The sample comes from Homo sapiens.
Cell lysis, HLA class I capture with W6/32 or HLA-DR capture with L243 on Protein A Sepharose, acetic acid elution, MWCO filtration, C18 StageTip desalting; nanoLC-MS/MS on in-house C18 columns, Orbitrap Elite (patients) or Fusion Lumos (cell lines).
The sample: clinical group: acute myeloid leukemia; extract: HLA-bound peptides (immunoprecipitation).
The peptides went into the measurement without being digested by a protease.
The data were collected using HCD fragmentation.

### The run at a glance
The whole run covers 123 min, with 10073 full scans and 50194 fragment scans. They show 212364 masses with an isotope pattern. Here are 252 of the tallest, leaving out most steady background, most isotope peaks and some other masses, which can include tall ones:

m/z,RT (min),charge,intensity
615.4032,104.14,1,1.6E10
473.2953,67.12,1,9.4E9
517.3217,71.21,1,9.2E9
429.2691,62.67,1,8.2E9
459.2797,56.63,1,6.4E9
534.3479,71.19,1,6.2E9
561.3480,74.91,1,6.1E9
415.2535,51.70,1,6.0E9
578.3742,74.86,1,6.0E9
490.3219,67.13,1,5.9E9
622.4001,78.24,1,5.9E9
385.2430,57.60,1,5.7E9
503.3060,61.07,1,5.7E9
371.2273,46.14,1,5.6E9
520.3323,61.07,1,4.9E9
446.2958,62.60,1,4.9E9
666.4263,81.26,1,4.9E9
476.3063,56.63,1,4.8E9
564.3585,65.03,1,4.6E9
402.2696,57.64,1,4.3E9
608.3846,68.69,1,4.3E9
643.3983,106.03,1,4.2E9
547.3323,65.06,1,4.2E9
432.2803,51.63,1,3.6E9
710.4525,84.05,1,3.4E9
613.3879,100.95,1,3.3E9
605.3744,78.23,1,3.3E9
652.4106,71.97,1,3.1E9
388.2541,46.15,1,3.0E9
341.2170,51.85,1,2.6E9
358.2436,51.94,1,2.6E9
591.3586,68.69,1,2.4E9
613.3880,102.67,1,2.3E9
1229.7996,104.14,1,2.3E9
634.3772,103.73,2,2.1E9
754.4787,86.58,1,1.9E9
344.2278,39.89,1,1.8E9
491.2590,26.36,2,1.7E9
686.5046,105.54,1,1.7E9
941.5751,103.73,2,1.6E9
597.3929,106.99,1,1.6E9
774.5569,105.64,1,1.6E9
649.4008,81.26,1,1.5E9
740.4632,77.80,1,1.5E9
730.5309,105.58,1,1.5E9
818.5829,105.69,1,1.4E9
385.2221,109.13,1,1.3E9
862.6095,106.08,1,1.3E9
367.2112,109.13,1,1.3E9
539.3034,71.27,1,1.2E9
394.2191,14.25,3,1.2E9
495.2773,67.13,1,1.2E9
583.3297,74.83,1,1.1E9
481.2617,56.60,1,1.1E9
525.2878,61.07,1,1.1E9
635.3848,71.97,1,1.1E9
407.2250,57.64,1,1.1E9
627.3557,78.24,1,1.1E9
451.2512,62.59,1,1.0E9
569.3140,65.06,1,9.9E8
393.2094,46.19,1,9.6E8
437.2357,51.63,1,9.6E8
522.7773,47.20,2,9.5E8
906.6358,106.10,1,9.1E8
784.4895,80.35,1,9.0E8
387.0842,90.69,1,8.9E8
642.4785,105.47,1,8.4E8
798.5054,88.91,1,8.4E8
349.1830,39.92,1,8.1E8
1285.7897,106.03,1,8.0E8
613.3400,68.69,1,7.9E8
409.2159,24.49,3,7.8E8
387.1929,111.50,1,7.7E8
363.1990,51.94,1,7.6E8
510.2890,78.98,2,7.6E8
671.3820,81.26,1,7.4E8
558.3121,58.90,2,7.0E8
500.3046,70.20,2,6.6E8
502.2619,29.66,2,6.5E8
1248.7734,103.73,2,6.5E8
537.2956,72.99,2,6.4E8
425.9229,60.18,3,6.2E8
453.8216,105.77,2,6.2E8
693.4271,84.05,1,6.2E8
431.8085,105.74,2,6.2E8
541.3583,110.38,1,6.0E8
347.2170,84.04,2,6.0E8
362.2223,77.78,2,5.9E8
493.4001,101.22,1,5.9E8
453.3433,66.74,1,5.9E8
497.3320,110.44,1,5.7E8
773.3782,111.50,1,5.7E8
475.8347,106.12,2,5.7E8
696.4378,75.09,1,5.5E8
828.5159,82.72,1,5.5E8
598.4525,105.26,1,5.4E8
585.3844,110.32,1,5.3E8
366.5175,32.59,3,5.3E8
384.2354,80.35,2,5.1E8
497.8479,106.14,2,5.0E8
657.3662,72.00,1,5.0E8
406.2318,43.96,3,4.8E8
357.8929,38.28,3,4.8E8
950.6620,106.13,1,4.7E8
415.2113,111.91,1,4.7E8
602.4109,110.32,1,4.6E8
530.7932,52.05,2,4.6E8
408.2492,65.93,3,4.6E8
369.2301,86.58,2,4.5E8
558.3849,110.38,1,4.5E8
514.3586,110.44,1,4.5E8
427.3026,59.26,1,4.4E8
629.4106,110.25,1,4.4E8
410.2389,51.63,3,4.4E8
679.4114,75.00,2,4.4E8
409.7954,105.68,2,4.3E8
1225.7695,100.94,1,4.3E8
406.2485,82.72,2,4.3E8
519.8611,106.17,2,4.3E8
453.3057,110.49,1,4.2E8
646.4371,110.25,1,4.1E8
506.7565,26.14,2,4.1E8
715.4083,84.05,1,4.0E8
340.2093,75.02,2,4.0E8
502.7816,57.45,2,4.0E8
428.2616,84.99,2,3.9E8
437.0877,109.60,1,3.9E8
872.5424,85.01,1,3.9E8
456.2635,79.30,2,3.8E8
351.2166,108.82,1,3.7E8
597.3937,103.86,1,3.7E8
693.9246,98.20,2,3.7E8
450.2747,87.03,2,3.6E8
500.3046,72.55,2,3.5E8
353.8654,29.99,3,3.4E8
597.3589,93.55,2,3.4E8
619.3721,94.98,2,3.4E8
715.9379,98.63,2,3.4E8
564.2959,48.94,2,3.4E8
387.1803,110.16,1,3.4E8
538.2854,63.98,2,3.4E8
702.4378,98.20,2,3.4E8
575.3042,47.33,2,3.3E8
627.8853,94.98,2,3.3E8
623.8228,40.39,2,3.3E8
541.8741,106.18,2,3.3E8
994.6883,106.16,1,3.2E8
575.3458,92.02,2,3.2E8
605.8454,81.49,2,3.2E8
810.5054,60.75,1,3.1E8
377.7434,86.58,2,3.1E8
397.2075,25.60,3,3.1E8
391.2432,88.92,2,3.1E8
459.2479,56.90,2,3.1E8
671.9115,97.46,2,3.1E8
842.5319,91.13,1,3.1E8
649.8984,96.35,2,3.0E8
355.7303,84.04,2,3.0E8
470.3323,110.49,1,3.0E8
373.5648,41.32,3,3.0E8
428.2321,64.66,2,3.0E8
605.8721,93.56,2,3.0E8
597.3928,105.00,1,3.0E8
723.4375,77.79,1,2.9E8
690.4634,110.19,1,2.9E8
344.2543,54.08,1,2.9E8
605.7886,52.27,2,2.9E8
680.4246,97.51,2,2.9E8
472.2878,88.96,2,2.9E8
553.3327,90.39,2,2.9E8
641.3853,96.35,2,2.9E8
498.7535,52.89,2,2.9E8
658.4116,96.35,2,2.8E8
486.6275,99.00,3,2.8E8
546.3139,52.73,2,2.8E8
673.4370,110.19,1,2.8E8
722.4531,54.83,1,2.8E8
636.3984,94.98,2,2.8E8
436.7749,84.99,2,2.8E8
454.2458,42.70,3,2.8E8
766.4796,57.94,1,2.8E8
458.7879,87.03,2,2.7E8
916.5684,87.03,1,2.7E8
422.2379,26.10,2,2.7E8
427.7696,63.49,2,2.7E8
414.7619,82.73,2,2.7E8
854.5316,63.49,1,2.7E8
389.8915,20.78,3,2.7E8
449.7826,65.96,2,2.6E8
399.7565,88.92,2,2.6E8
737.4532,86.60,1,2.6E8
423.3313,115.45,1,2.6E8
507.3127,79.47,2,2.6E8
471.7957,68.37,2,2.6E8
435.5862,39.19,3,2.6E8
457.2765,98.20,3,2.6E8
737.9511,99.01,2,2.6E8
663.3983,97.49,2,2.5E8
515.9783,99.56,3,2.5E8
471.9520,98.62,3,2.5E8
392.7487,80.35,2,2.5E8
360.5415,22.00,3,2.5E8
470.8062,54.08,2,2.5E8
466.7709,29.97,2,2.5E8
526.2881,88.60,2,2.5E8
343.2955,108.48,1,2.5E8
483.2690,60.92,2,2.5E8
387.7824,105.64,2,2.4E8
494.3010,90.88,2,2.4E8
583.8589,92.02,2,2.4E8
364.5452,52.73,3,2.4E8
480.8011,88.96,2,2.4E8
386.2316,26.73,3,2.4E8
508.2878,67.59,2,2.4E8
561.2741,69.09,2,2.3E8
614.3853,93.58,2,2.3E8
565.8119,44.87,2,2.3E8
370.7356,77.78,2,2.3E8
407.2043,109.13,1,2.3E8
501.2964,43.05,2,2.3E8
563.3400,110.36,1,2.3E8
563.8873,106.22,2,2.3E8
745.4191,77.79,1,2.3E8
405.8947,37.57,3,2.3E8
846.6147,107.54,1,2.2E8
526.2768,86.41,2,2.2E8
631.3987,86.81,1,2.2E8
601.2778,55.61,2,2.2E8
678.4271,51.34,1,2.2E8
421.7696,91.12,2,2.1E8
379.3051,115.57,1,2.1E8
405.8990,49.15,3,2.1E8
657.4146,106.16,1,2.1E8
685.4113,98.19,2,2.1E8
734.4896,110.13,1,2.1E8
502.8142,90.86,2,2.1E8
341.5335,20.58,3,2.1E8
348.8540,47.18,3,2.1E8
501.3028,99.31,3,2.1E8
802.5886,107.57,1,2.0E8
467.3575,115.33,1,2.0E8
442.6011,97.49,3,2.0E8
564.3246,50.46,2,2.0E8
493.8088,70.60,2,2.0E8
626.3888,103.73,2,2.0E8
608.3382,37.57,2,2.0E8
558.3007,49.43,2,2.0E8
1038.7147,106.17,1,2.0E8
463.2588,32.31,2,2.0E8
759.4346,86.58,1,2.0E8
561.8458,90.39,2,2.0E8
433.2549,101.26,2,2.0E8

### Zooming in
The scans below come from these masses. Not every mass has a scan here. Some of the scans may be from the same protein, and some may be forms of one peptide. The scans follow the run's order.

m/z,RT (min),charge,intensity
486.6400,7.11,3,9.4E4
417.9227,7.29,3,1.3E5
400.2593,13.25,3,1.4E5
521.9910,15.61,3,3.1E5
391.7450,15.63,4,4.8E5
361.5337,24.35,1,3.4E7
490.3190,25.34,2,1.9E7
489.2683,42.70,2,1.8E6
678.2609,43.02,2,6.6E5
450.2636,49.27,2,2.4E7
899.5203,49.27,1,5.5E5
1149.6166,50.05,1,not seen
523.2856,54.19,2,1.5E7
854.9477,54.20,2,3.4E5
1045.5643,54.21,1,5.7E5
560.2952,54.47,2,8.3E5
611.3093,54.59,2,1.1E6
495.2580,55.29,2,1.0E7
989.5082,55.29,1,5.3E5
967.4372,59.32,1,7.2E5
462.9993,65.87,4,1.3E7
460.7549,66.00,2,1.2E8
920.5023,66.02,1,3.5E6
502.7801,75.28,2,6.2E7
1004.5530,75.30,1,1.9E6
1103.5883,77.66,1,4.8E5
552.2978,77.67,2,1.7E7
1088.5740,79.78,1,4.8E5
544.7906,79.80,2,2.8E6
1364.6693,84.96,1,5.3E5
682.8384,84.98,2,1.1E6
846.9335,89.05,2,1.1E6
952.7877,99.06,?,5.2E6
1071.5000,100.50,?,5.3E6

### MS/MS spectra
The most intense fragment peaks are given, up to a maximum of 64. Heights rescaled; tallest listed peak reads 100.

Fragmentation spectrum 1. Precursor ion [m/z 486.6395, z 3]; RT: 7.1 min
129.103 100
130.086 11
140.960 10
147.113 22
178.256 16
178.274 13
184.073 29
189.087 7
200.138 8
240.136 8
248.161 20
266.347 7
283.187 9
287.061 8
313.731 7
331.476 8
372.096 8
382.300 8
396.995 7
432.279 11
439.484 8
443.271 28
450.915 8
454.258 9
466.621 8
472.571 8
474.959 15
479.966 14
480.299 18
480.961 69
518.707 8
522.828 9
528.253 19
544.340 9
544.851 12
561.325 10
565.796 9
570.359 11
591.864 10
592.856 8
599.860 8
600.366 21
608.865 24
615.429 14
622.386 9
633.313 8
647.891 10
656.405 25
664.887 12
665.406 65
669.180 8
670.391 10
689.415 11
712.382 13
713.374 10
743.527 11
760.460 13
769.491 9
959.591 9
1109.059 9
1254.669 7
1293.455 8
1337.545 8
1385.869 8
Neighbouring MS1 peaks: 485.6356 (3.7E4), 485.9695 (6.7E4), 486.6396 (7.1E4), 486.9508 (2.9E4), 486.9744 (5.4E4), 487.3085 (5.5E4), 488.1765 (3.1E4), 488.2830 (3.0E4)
Peptide candidates:
  KLEKAKAKELATK | 99%
From: Large ribosomal subunit protein eL8 (RPL7A, P62424)
Fragment ions:
y1-H2O 129.103
precursor-NH3³⁺ 480.961
y12²⁺ 665.406
b12²⁺ 656.405
y11²⁺ 608.865
y1 147.113
y2 248.161
y9²⁺ 480.299
y7 760.460
y6 689.415
b5 570.359
y1-NH3 130.086
y4 432.279
b12-NH3²⁺ 647.891
y5 561.325
y10²⁺ 544.340
b7 769.491
y9 959.591
y11-H2O²⁺ 599.860

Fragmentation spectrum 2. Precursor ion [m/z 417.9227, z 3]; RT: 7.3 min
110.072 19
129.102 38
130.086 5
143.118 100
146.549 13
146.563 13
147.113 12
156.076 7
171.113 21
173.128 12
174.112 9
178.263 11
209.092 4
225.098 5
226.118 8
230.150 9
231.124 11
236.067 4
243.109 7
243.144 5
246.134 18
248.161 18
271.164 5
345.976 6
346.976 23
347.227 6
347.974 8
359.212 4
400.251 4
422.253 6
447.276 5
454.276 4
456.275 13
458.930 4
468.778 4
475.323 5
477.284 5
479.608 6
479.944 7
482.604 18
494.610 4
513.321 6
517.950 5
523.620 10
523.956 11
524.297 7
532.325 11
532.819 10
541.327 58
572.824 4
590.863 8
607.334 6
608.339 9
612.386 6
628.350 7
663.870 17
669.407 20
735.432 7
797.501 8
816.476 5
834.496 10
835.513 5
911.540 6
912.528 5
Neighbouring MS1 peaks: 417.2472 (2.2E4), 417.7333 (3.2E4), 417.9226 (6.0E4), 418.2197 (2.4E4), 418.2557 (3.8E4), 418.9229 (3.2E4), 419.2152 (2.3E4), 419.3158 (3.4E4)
Peptide candidates:
  AVGLNKGHKVTK | 99%
From: Large ribosomal subunit protein eL36 (RPL36, Q9Y3U8)
Fragment ions:
a2 143.118
y10²⁺ 541.327
y1-H2O 129.102
b2 171.113
y6 669.407
imm H 110.072
y2 248.161
y8²⁺ 456.275
y1 147.113
y10-H2O²⁺ 532.325
y10-NH3²⁺ 532.819
y2-H2O 230.150
y11²⁺ 590.863
y7 797.501
y5 612.386
internal GHKV 422.253
y8 911.540
y3 347.227
internal NK 243.144
y4 475.323
y1-NH3 130.086

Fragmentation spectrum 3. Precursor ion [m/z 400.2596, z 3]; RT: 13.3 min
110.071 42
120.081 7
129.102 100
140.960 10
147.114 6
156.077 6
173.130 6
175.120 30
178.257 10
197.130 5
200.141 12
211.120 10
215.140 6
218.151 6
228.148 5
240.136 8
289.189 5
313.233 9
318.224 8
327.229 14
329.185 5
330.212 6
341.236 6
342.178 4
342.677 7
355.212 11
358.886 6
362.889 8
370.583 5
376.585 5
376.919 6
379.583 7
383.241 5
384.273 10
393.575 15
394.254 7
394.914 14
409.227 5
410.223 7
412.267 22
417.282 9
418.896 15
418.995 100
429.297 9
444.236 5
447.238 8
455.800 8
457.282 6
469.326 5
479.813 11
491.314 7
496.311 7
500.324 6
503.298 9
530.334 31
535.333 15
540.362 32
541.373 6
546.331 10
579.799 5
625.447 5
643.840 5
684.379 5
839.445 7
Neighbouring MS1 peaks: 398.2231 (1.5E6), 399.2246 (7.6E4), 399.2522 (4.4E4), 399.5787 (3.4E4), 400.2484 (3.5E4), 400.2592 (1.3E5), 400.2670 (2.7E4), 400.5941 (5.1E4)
Peptide candidates:
  ARIAKLEKAKA | 99%
From: Large ribosomal subunit protein eL8 (RPL7A, P62424)
Fragment ions:
b5 540.362
b4 412.267
b6²⁺ 327.229
y2-H2O 200.141
b2-NH3 211.120
a4 384.273
y5 546.331
y4 417.282
a3 313.233
b8²⁺ 455.800
b6-H2O²⁺ 318.224
y7²⁺ 394.254
b9²⁺ 491.314
y10³⁺ M+1 376.919
y2 218.151
internal EKAK 457.282
y6²⁺ 330.212
b3 341.236
y10³⁺ 376.585
internal EKA 329.185
internal RIAK 469.326
b2 228.148
b7-NH3²⁺ 383.241
y3 289.189

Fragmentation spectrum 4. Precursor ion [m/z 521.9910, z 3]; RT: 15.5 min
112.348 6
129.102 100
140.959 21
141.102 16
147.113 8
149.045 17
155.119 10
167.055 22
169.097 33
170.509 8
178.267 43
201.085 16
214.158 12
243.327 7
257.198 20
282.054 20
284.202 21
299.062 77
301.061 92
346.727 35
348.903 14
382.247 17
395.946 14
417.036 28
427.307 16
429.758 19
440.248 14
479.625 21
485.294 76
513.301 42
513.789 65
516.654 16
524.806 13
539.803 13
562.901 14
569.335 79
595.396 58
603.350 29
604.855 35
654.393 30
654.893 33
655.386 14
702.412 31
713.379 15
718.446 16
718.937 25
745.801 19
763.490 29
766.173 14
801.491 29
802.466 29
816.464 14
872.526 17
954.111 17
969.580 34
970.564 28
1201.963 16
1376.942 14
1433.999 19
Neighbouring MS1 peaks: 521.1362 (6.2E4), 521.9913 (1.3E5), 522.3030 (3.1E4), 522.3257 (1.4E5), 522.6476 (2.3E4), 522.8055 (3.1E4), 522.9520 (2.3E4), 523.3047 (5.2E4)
Peptide candidates:
  KKVAPAPAVVKKQEA | 99%
From: Large ribosomal subunit protein eL8 (RPL7A, P62424)
Fragment ions:
b2²⁺ 129.102
y11²⁺ 569.335
y9²⁺ 485.294
b6 595.396
y12²⁺ 604.855
b7²⁺ 346.727
y9 969.580
y13²⁺ M+1 654.893
internal AP 169.097
y6 702.412
y13²⁺ 654.393
b8 763.490
y7 801.491
y5 603.350
b2 257.198
y8 872.526
b8²⁺ 382.247
y2-H2O 201.085
internal AP-CO 141.102
y14²⁺ 718.446
b4 427.307
b4²⁺ 214.158

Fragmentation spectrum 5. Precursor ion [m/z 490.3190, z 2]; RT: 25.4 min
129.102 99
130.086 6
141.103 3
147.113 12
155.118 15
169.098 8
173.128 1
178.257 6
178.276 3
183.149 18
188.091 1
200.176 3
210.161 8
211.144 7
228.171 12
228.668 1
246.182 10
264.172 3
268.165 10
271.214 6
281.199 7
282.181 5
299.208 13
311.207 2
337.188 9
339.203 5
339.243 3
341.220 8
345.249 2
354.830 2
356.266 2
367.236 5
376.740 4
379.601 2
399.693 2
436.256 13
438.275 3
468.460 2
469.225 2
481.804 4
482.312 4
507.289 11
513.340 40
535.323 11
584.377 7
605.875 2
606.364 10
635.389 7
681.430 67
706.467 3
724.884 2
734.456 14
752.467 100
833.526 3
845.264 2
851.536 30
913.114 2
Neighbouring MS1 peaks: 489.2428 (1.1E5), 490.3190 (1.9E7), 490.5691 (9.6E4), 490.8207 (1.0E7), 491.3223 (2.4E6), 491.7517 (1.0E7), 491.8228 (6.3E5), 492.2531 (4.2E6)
Peptide candidates:
  KVAPAPAVVK | 99%
From: Large ribosomal subunit protein eL8 (RPL7A, P62424)
Fragment ions:
y8 752.467
y1-H2O 129.102
y7 681.430
y5 513.340
y9 851.536
b8 734.456
b3 299.208
internal PAPAV 436.256
y1 147.113
b2 228.171
internal PAPAVV 535.323
internal VAP 268.165
y2 246.182
internal APAP 337.188
y7²⁺ 341.220
b2-H2O 210.161
internal AP 169.098
b7 635.389
b3-H2O 281.199
y6 584.377
b2-NH3 211.144
y1-NH3 130.086
a3 271.214
internal PAVV 367.236
b3-NH3 282.181
internal VAPA 339.203
precursor-NH3²⁺ 481.804
y8²⁺ 376.740
a8 706.467
a2 200.176
b9 833.526
internal AP-CO 141.103
y3 345.249

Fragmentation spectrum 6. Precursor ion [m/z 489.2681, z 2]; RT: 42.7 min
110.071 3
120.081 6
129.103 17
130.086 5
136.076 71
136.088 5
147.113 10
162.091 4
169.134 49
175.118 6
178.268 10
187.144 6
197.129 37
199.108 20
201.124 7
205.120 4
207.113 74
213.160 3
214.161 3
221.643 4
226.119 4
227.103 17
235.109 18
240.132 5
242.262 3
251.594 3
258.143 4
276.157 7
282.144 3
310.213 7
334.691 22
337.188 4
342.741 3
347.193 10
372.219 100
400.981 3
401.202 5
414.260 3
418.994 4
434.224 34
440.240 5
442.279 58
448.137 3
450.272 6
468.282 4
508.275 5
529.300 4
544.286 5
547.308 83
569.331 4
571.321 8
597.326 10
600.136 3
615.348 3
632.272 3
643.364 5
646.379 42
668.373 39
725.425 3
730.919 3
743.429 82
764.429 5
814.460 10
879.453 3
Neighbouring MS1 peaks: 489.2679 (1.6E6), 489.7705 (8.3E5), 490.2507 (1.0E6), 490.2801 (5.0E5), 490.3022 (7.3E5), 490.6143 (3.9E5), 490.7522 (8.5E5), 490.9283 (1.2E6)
Peptide candidates:
  YAPVISAEK | 99%
From: Tubulin alpha-1A chain (TUBA1A, Q71U36) (or a close relative)
Fragment ions:
y7²⁺ 372.219
y5 547.308
y7 743.429
a2 207.113
imm Y 136.076
internal PV-CO 169.134
y6 646.379
internal PV 197.129
y4 434.224
b2 235.109
y1-H2O 129.103
y1 147.113
y3 347.193
internal PVISAE 597.326
y8 814.460
internal PVI 310.213
internal IS 201.124
y2 276.157
y1-NH3 130.086
internal ISAE 401.202
y5-H2O 529.300
internal PVISA 468.282
y2-H2O 258.143
internal VI 213.160
y7-H2O 725.425

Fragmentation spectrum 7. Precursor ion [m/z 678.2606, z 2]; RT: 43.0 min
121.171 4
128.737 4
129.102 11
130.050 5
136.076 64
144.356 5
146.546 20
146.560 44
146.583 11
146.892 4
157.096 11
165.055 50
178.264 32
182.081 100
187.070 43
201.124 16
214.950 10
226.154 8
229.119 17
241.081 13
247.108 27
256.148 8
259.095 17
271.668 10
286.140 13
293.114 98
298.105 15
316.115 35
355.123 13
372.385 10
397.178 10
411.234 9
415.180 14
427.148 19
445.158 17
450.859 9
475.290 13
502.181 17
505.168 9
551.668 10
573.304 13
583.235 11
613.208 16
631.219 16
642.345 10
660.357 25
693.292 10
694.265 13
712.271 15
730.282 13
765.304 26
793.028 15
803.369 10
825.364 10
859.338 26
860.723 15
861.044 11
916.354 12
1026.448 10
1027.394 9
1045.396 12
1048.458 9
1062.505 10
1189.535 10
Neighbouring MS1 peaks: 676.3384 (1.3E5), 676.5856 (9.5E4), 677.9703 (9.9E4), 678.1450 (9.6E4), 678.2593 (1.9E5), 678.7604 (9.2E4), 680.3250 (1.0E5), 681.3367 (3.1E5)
Peptide candidates:
  VEGEGEEEGEEY | 99%
From: Tubulin alpha-1A chain (TUBA1A, Q71U36) (or a close relative)
Fragment ions:
y1 182.081
y2-H2O 293.114
imm Y 136.076
internal EGE 316.115
b8 859.338
internal EGEE 445.158
b2 229.119
a2 201.124
internal EGE-H2O 298.105
b4 415.180
b3 286.140
b10 1045.396
b9 916.354
b6-H2O 583.235
b10-H2O 1027.394

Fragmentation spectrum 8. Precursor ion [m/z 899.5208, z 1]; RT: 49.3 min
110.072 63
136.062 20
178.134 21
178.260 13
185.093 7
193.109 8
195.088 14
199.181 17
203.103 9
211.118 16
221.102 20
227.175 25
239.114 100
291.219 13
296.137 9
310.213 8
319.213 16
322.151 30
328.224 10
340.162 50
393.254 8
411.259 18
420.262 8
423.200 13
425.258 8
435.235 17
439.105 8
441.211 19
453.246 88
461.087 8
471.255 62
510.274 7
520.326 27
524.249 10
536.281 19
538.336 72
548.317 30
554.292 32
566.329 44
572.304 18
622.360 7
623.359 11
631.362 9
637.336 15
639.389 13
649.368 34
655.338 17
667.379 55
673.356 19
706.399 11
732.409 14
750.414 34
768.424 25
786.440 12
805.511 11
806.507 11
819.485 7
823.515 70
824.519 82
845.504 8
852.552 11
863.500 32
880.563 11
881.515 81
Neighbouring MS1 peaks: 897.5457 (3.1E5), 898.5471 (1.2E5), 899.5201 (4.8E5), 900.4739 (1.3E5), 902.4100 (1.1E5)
Peptide candidates:
  ILTTHTTL | 99%
From: Tubulin alpha-1A chain (TUBA1A, Q71U36) (or a close relative)
Fragment ions:
internal TH 239.114
y4-H2O 453.246
precursor-H2O 881.515
a5 538.336
imm H 110.072
y4 471.255
b6 667.379
internal TTH 340.162
b5 566.329
b7-H2O 750.414
b6-H2O 649.368
y5-H2O 554.292
b5-H2O 548.317
internal TTH-H2O 322.151
b2 227.175
b7 768.424
internal TH-H2O 221.102
internal TTHT 441.211
y6 673.356
y5 572.304
b4-H2O 411.259
a2 199.181
y6-H2O 655.338
internal TH-CO 211.118
y7 786.440
b3 328.224
internal TT 203.103
internal TT-H2O 185.093

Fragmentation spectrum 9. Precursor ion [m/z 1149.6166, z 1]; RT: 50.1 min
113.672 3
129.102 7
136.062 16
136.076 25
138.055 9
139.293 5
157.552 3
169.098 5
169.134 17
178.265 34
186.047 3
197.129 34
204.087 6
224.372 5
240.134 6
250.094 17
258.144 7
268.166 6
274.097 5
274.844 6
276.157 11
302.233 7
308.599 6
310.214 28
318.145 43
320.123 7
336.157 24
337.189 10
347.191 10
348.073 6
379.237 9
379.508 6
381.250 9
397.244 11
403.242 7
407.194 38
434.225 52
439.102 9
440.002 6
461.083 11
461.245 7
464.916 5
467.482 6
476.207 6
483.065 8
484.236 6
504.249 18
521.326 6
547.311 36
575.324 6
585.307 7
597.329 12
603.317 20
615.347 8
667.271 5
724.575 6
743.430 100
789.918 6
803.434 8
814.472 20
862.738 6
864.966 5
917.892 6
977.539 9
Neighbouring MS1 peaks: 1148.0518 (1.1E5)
Against scan 6, this peptide measures about 172.09 Da heavier. Recurring here: that scan's y2, y3, y4, y5, y7 and y8. Moved by the same mass: scan 6's b2 to 407.194 (b4 here).
Peptide candidates:
  ATYAPVISAEK | 99%
From: Tubulin alpha-1A chain (TUBA1A, Q71U36) (or a close relative)
Fragment ions:
y7 743.430
y4 434.225
b4 407.194
y5 547.311
internal PV 197.129
internal PVI 310.214
imm Y 136.076
b3 336.157
y8 814.472
b6 603.317
b5 504.249
internal PV-CO 169.134
internal PVISAE 597.329
internal PVIS 397.244
y2 276.157
y3 347.191
internal APVI 381.250
y9 977.539
b8 803.434
b6-H2O 585.307
y2-H2O 258.144
y1-H2O 129.102
a6 575.324
internal APV 268.166
internal AP 169.098

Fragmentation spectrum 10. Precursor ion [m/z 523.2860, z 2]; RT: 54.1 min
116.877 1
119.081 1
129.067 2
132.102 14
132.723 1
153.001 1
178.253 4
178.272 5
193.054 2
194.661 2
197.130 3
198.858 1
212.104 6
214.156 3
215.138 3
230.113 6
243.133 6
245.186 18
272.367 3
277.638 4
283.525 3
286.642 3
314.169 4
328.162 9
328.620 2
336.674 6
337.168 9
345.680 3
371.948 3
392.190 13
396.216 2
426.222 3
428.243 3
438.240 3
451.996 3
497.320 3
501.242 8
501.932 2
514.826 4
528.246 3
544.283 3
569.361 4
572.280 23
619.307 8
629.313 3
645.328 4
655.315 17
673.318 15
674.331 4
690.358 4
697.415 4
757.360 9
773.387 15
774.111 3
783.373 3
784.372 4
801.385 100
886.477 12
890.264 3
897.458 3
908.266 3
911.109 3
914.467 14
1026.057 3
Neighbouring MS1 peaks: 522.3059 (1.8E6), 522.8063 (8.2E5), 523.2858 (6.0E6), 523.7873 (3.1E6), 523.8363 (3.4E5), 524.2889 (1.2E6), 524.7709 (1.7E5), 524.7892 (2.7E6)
Peptide candidates:
  DRQTATQLL | 98%
From: Large ribosomal subunit protein eL8 (RPL7A, P62424)
Fragment ions:
b7 801.385
b5 572.280
y2 245.186
b6-H2O 655.315
a7 773.387
b6 673.318
y1 132.102
b8 914.467
b7-H2O²⁺ 392.190
a8 886.477
b6-H2O²⁺ 328.162
b6²⁺ 337.168
b4 501.242
internal QT 230.113
internal QT-H2O 212.104
b5-H2O²⁺ 277.638
a6 645.328
a5 544.283
b5²⁺ 286.642
b7-H2O 783.373

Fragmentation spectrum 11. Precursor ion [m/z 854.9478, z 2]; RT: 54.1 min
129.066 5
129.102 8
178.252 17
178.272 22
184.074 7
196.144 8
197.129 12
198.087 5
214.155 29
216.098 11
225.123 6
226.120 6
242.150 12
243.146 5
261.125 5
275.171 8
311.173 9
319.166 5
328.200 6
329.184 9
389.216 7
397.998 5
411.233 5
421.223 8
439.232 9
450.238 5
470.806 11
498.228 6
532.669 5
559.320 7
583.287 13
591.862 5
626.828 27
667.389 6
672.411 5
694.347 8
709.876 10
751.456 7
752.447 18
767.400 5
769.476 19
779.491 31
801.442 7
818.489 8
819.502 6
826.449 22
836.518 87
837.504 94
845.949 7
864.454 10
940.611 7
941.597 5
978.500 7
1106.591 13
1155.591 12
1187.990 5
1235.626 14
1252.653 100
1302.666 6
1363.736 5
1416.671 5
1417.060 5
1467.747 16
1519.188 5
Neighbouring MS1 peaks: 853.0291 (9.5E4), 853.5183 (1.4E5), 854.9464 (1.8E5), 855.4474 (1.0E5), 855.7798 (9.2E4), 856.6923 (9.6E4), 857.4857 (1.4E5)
Peptide candidates:
  QISQPPEQELGINKQ | 98%
From: Brefeldin A-inhibited guanine nucleotide-exchange protein 1 (ARFGEF1, Q9Y6D6)
Fragment ions:
y11 1252.653
a2 214.155
y11²⁺ 626.828
y13 1467.747
y11-NH3 1235.626
b2 242.150
y10 1155.591
b3 329.184
b4-H2O 439.232
b3-H2O 311.173
y2 275.171
precursor-H2O²⁺ 845.949
y7 801.442
y3 389.216
y5 559.320
b12-H2O 1302.666
b2-NH3 225.123
y1-H2O 129.066
y6 672.411

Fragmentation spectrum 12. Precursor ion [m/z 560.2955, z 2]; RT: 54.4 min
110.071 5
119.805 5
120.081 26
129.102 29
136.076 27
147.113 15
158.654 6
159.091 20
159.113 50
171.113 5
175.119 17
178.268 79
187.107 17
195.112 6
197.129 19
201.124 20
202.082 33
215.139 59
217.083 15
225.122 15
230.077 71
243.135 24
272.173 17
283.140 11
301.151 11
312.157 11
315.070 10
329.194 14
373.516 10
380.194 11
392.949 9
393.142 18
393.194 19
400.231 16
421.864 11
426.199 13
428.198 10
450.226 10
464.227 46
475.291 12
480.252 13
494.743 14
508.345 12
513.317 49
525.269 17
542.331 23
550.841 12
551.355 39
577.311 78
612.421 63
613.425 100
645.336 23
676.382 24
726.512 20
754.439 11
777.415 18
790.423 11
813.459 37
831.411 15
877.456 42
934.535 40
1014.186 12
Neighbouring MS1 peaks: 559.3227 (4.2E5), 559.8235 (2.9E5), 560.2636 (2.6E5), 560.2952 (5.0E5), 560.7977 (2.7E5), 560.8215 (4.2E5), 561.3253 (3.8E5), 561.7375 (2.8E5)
Peptide candidates:
  ELSNVLAAM[Oxidation]R | 99%
From: Large ribosomal subunit protein eL36 (RPL36, Q9Y3U8)
Fragment ions:
y5 577.311
a2 215.139
y5-CH4SO 513.317
y4 464.227
y8 877.456
y8-CH4SO 813.459
b2 243.135
y6 676.382
y3 393.194
y1 175.119
b5-H2O 525.269
y4-CH4SO 400.231
b2-H2O 225.122
y3-CH4SO 329.194
b4-H2O 426.199
b3-H2O 312.157
y7 790.423
internal SNV 301.151
internal SNV-H2O 283.140

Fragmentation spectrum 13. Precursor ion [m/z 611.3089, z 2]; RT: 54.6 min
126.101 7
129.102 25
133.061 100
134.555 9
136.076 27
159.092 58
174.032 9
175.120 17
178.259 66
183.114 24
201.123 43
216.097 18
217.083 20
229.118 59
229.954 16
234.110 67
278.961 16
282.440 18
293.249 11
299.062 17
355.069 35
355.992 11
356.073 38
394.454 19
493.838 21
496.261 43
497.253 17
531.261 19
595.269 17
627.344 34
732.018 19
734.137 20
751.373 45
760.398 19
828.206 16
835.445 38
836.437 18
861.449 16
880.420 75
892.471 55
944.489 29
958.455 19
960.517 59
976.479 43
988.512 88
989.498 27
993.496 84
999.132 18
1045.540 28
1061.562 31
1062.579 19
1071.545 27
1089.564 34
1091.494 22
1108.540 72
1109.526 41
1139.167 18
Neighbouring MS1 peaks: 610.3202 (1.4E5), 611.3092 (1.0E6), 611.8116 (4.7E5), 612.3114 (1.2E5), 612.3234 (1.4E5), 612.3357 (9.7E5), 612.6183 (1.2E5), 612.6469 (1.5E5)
Peptide candidates:
  LDIERPTYTN | 99%
From: Tubulin alpha-1A chain (TUBA1A, Q71U36) (or a close relative)
Fragment ions:
y1 133.061
b8 988.512
y8 993.496
y7 880.420
y9 1108.540
y2 234.110
a8 960.517
b2 229.118
y6 751.373
a2 201.123
y8-NH3 976.479
b9 1089.564
b5 627.344
a9 1061.562
b9-H2O 1071.545
imm Y 136.076
y9-NH3 1091.494
y2-NH3 217.083
y2-H2O 216.097
y8²⁺ 497.253
y5 595.269

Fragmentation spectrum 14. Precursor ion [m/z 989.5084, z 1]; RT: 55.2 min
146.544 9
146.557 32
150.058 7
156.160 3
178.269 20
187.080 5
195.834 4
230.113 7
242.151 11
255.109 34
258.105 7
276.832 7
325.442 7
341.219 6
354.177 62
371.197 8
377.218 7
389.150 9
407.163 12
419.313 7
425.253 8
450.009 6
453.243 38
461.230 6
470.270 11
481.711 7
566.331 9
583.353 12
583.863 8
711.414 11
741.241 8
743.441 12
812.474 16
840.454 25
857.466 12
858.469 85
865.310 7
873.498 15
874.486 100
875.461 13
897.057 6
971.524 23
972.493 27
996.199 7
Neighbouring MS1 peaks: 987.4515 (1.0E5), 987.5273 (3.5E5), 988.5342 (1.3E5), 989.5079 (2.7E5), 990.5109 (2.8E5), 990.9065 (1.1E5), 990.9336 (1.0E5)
Peptide candidates:
  DRVVIQEM | 99%
From: Replication factor C subunit 3 (RFC3, P40938)
Fragment ions:
y7 874.486
b4-NH3 453.243
precursor-NH3 972.493
b7 840.454
y3 407.163
y7-NH3 857.466
b5 583.353
b4 470.270
b6 711.414
b5-NH3 566.331
y3-H2O 389.150
b3 371.197
y1 150.058
internal VIQ 341.219

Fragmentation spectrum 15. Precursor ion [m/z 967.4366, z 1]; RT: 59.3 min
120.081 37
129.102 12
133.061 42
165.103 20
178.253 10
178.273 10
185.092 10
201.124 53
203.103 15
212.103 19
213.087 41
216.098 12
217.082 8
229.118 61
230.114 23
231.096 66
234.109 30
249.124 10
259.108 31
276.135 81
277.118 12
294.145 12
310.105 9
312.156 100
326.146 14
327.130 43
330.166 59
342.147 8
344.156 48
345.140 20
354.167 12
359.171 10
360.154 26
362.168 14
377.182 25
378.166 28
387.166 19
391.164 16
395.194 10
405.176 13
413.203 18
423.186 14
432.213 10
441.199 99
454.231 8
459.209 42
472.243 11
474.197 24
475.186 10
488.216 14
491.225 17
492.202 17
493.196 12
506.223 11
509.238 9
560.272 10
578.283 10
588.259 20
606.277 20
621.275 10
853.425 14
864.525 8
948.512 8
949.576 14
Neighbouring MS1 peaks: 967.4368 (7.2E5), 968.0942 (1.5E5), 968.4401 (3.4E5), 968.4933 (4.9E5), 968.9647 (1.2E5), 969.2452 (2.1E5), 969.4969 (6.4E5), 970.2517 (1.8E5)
Peptide candidates:
  DLTEFQTN | 99%
From: Tubulin alpha-1A chain (TUBA1A, Q71U36) (or a close relative)
Fragment ions:
b4-H2O 441.199
b2 229.118
b3 330.166
a2 201.124
y3-H2O 344.156
y1 133.061
b4 459.209
imm F 120.081
y2 234.109
internal TEF 378.166
internal TEF-H2O 360.154
internal FQT 377.182
b5 606.277
internal EFQ-H2O 387.166
y4-H2O 491.225
y3 362.168
internal EFQ 405.176
y2-H2O 216.098
internal TEFQ 506.223
internal FQT-H2O 359.171
a5 578.283
y4 509.238

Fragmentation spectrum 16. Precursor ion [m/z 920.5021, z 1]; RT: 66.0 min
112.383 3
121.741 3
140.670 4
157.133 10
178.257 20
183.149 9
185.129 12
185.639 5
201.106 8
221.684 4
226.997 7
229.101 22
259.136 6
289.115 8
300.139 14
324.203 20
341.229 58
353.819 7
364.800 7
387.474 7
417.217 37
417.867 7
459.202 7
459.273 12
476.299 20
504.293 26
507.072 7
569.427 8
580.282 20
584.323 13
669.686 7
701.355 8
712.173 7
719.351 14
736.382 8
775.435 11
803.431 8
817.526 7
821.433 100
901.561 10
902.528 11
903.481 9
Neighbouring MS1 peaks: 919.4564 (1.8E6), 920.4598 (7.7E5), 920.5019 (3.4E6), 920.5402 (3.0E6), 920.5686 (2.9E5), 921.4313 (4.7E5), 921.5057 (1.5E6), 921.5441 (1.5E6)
Peptide candidates:
  ALRYPMAV | 98%
From: Large ribosomal subunit protein eL36 (RPL36, Q9Y3U8)
Fragment ions:
b3 341.229
y4 417.217
b4 504.293
y5 580.282
a4 476.299
internal PMA 300.139
y6-NH3 719.351
b5-NH3 584.323
b2 185.129
a2 157.133
precursor-NH3 903.481
y6 736.382
b7 803.431

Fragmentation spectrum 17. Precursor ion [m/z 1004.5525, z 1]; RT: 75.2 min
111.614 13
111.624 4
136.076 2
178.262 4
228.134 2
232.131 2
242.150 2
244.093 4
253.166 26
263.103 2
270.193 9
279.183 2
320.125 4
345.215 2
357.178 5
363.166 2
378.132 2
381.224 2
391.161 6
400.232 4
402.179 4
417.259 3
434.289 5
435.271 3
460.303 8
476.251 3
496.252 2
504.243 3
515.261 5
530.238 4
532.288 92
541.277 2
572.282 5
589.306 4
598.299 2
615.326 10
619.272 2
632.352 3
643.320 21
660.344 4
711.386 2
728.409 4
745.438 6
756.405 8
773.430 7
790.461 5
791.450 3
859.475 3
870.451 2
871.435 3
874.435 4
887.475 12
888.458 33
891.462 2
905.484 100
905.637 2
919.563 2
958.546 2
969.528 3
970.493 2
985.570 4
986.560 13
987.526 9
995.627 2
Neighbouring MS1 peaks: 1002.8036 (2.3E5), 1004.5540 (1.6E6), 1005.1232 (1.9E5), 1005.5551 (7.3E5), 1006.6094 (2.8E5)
Peptide candidates:
  LRFDGALNV | 99%
From: Tubulin alpha-1A chain (TUBA1A, Q71U36) (or a close relative)
Fragment ions:
b4 532.288
b6-NH3 643.320
precursor-H2O 986.560
b8 887.475
precursor-NH3 987.526
b2 270.193
b7-NH3 756.405
b7 773.430
a7 745.438
internal FDGA 391.161
b5-NH3 572.282
b4-NH3 515.261
internal DGAL 357.178
internal DGA 244.093
b6 660.344
y8-NH3 874.435
b5 589.306
internal FDG 320.125
a6 632.352
b3 417.259
a8 859.475
y2 232.131
b8-NH3 870.451
internal GAL 242.150
y8 891.462
y3 345.215

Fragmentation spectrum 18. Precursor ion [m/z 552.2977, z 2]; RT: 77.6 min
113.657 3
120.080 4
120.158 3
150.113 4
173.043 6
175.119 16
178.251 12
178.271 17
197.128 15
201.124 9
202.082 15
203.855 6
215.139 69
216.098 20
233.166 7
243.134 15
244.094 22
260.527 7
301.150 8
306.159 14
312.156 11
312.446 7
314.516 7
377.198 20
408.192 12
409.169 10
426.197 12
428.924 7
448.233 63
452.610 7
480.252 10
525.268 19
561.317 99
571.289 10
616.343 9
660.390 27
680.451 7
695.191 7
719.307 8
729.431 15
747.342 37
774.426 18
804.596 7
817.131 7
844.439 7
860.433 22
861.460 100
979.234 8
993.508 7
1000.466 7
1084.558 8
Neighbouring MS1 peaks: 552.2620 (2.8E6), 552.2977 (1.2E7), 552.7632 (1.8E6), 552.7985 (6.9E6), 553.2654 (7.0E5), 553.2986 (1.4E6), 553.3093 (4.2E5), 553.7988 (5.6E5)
Compared with scan 12, the neutral mass is about 16.00 Da lighter. The peaks in common include scan 12's b2 and y1. Moved by the same mass: scan 12's y3 to 377.198, y4 to 448.233, y5 to 561.317, y6 to 660.390, y7 to 774.426.
Peptide candidates:
  ELSNVLAAMR | 99%
From: Large ribosomal subunit protein eL36 (RPL36, Q9Y3U8)
Fragment ions:
y8 861.460
y5 561.317
a2 215.139
y4 448.233
y6 660.390
y3 377.198
b5-H2O 525.268
y7 774.426
y1 175.119
internal SN 202.082
b2 243.134
y2 306.159
b4-H2O 426.197
b3-H2O 312.156
internal LS 201.124
internal SNV 301.150
y8-NH3 844.439

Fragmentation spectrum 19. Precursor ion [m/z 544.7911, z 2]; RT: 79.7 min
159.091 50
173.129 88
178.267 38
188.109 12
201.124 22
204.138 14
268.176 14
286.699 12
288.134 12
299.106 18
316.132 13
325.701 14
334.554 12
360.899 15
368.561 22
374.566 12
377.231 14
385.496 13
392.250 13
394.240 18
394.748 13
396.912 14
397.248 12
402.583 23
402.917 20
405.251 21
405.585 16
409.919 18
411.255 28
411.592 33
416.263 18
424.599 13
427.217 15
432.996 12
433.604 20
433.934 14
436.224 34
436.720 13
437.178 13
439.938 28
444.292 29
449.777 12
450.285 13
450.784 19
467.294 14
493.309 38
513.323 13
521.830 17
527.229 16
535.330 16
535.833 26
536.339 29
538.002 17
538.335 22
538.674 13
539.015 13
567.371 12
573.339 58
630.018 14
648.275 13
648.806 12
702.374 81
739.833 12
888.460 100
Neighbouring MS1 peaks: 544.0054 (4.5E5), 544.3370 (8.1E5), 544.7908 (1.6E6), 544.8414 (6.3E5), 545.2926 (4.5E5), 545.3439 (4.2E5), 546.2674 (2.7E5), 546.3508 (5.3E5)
Peptide candidates:
  SIWEEVVAR | 98%
From: Inactive glycosyltransferase 25 family member 3 (CERCAM, Q5T4B2)
Fragment ions:
y7 888.460
a2 173.129
y6 702.374
y5 573.339
imm W 159.091
y7-NH3²⁺ 436.224
y4 444.292
b2 201.124

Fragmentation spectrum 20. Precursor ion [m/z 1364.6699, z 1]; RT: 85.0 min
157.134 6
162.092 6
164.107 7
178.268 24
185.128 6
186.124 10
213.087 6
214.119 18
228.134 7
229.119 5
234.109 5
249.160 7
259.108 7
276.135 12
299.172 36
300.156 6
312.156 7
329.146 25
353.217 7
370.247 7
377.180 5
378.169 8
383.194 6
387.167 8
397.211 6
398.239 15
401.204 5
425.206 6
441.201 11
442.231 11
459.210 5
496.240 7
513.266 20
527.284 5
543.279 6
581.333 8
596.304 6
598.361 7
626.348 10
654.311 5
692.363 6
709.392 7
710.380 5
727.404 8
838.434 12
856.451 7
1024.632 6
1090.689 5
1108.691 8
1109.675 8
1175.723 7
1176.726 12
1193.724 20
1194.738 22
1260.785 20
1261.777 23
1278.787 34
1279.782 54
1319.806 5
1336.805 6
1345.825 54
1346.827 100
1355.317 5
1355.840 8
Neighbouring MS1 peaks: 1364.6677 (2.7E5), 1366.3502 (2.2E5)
Compared with scan 15, this peptide measures about 397.23 Da heavier. Recurring here: that scan's y2. Moved by the same mass: scan 15's b2 to 626.348 (b6 here), b3 to 727.404 (b7 here), b4 to 856.451 (b8 here).
Peptide candidates:
  ALNVDLTEFQTN | 98%
From: Tubulin alpha-1A chain (TUBA1A, Q71U36) (or a close relative)
Fragment ions:
b3 299.172
b5 513.266
b4 398.239
b8-H2O 838.434
b6 626.348
b7 727.404
a6 598.361
b8 856.451
a4 370.247
b7-H2O 709.392
a2 157.134
b2 185.128
y2 234.109
b7-NH3 710.380

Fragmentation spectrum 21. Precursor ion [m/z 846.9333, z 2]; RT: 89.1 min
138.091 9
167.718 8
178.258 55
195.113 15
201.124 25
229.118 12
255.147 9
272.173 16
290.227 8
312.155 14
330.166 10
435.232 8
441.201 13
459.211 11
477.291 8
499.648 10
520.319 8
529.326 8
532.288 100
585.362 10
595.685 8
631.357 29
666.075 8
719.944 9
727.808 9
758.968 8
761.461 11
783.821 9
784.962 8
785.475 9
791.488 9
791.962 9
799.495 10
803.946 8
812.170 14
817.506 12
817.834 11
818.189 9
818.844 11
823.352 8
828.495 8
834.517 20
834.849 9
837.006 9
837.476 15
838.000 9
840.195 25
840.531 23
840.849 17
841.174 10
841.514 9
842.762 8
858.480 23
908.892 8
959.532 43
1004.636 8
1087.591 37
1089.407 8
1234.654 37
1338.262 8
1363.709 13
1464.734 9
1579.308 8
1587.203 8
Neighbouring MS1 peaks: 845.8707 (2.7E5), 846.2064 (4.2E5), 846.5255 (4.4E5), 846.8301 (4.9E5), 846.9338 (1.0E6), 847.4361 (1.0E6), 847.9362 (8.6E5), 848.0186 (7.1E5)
Against scan 15, the neutral mass is about 725.42 Da heavier. Shared peaks include scan 15's b2, b3 and b4. Moved by the same mass: that scan's y1 to 858.480 (y7 here), y2 to 959.532 (y8 here), y3 to 1087.591 (y9 here), y4 to 1234.654 (y10 here).
Peptide candidates:
  DLTEFQTNLVPYPR | 99%
From: Tubulin alpha-1A chain (TUBA1A, Q71U36) (or a close relative)
Fragment ions:
y4 532.288
y8 959.532
y9 1087.591
y10 1234.654
y5 631.357
a2 201.124
y7 858.480
y2 272.173
b3-H2O 312.155
b4-H2O 441.201
y11 1363.709
b2 229.118
b4 459.211
b3 330.166
y12 1464.734
y2-NH3 255.147
y3 435.232

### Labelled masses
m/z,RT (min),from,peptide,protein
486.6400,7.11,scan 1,KLEKAKAKELATK,RPL7A
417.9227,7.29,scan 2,AVGLNKGHKVTK,RPL36
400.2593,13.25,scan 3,ARIAKLEKAKA,RPL7A
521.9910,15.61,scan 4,KKVAPAPAVVKKQEA,RPL7A
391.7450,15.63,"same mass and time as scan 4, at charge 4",KKVAPAPAVVKKQEA,RPL7A
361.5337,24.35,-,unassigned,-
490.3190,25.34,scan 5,KVAPAPAVVK,RPL7A
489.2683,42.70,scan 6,YAPVISAEK,TUBA1A (or a close relative)
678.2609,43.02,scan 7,VEGEGEEEGEEY,TUBA1A (or a close relative)
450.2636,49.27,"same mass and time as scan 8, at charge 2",ILTTHTTL,TUBA1A (or a close relative)
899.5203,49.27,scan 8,ILTTHTTL,TUBA1A (or a close relative)
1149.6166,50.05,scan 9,ATYAPVISAEK,TUBA1A (or a close relative)
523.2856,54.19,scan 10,DRQTATQLL,RPL7A
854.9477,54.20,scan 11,QISQPPEQELGINKQ,ARFGEF1
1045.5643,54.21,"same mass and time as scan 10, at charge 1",DRQTATQLL,RPL7A
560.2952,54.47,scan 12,ELSNVLAAM[Oxidation]R,RPL36
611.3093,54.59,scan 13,LDIERPTYTN,TUBA1A (or a close relative)
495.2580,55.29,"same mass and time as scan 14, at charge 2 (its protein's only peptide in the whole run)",DRVVIQEM,RFC3 (rests on one peptide)
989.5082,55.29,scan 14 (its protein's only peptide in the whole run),DRVVIQEM,RFC3 (rests on one peptide)
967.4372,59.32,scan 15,DLTEFQTN,TUBA1A (or a close relative)
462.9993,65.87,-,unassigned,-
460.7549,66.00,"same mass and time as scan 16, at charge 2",ALRYPMAV,RPL36
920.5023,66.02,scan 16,ALRYPMAV,RPL36
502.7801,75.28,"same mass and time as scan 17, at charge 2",LRFDGALNV,TUBA1A (or a close relative)
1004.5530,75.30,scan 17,LRFDGALNV,TUBA1A (or a close relative)
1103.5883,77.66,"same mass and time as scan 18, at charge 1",ELSNVLAAMR,RPL36
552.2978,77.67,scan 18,ELSNVLAAMR,RPL36
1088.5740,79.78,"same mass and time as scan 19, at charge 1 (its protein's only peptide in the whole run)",SIWEEVVAR,CERCAM (rests on one peptide)
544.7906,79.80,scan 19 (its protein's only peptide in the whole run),SIWEEVVAR,CERCAM (rests on one peptide)
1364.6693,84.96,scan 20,ALNVDLTEFQTN,TUBA1A (or a close relative)
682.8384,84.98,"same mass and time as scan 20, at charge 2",ALNVDLTEFQTN,TUBA1A (or a close relative)
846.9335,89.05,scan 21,DLTEFQTNLVPYPR,TUBA1A (or a close relative)
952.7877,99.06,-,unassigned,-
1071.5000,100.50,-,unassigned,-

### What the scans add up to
- Scans 1, 3, 4, 5 and 10: 5 peptides of Large ribosomal subunit protein eL8 (RPL7A, P62424). These scans cover residues 10-24, 88-96 and 248-264 of its 266 residues.
- Scans 2, 12, 16 and 18: 3 peptides of Large ribosomal subunit protein eL36 (RPL36, Q9Y3U8). These scans cover residues 2-19 and 89-98 of its 105 residues.
- Scans 6, 7, 8, 9, 13, 15, 17, 20 and 21: 9 peptides of Tubulin alpha-1A chain (TUBA1A, Q71U36). These scans cover residues 188-195, 217-226, 242-264, 270-280 and 440-451 of its 451 residues. Each could also come from a close relative.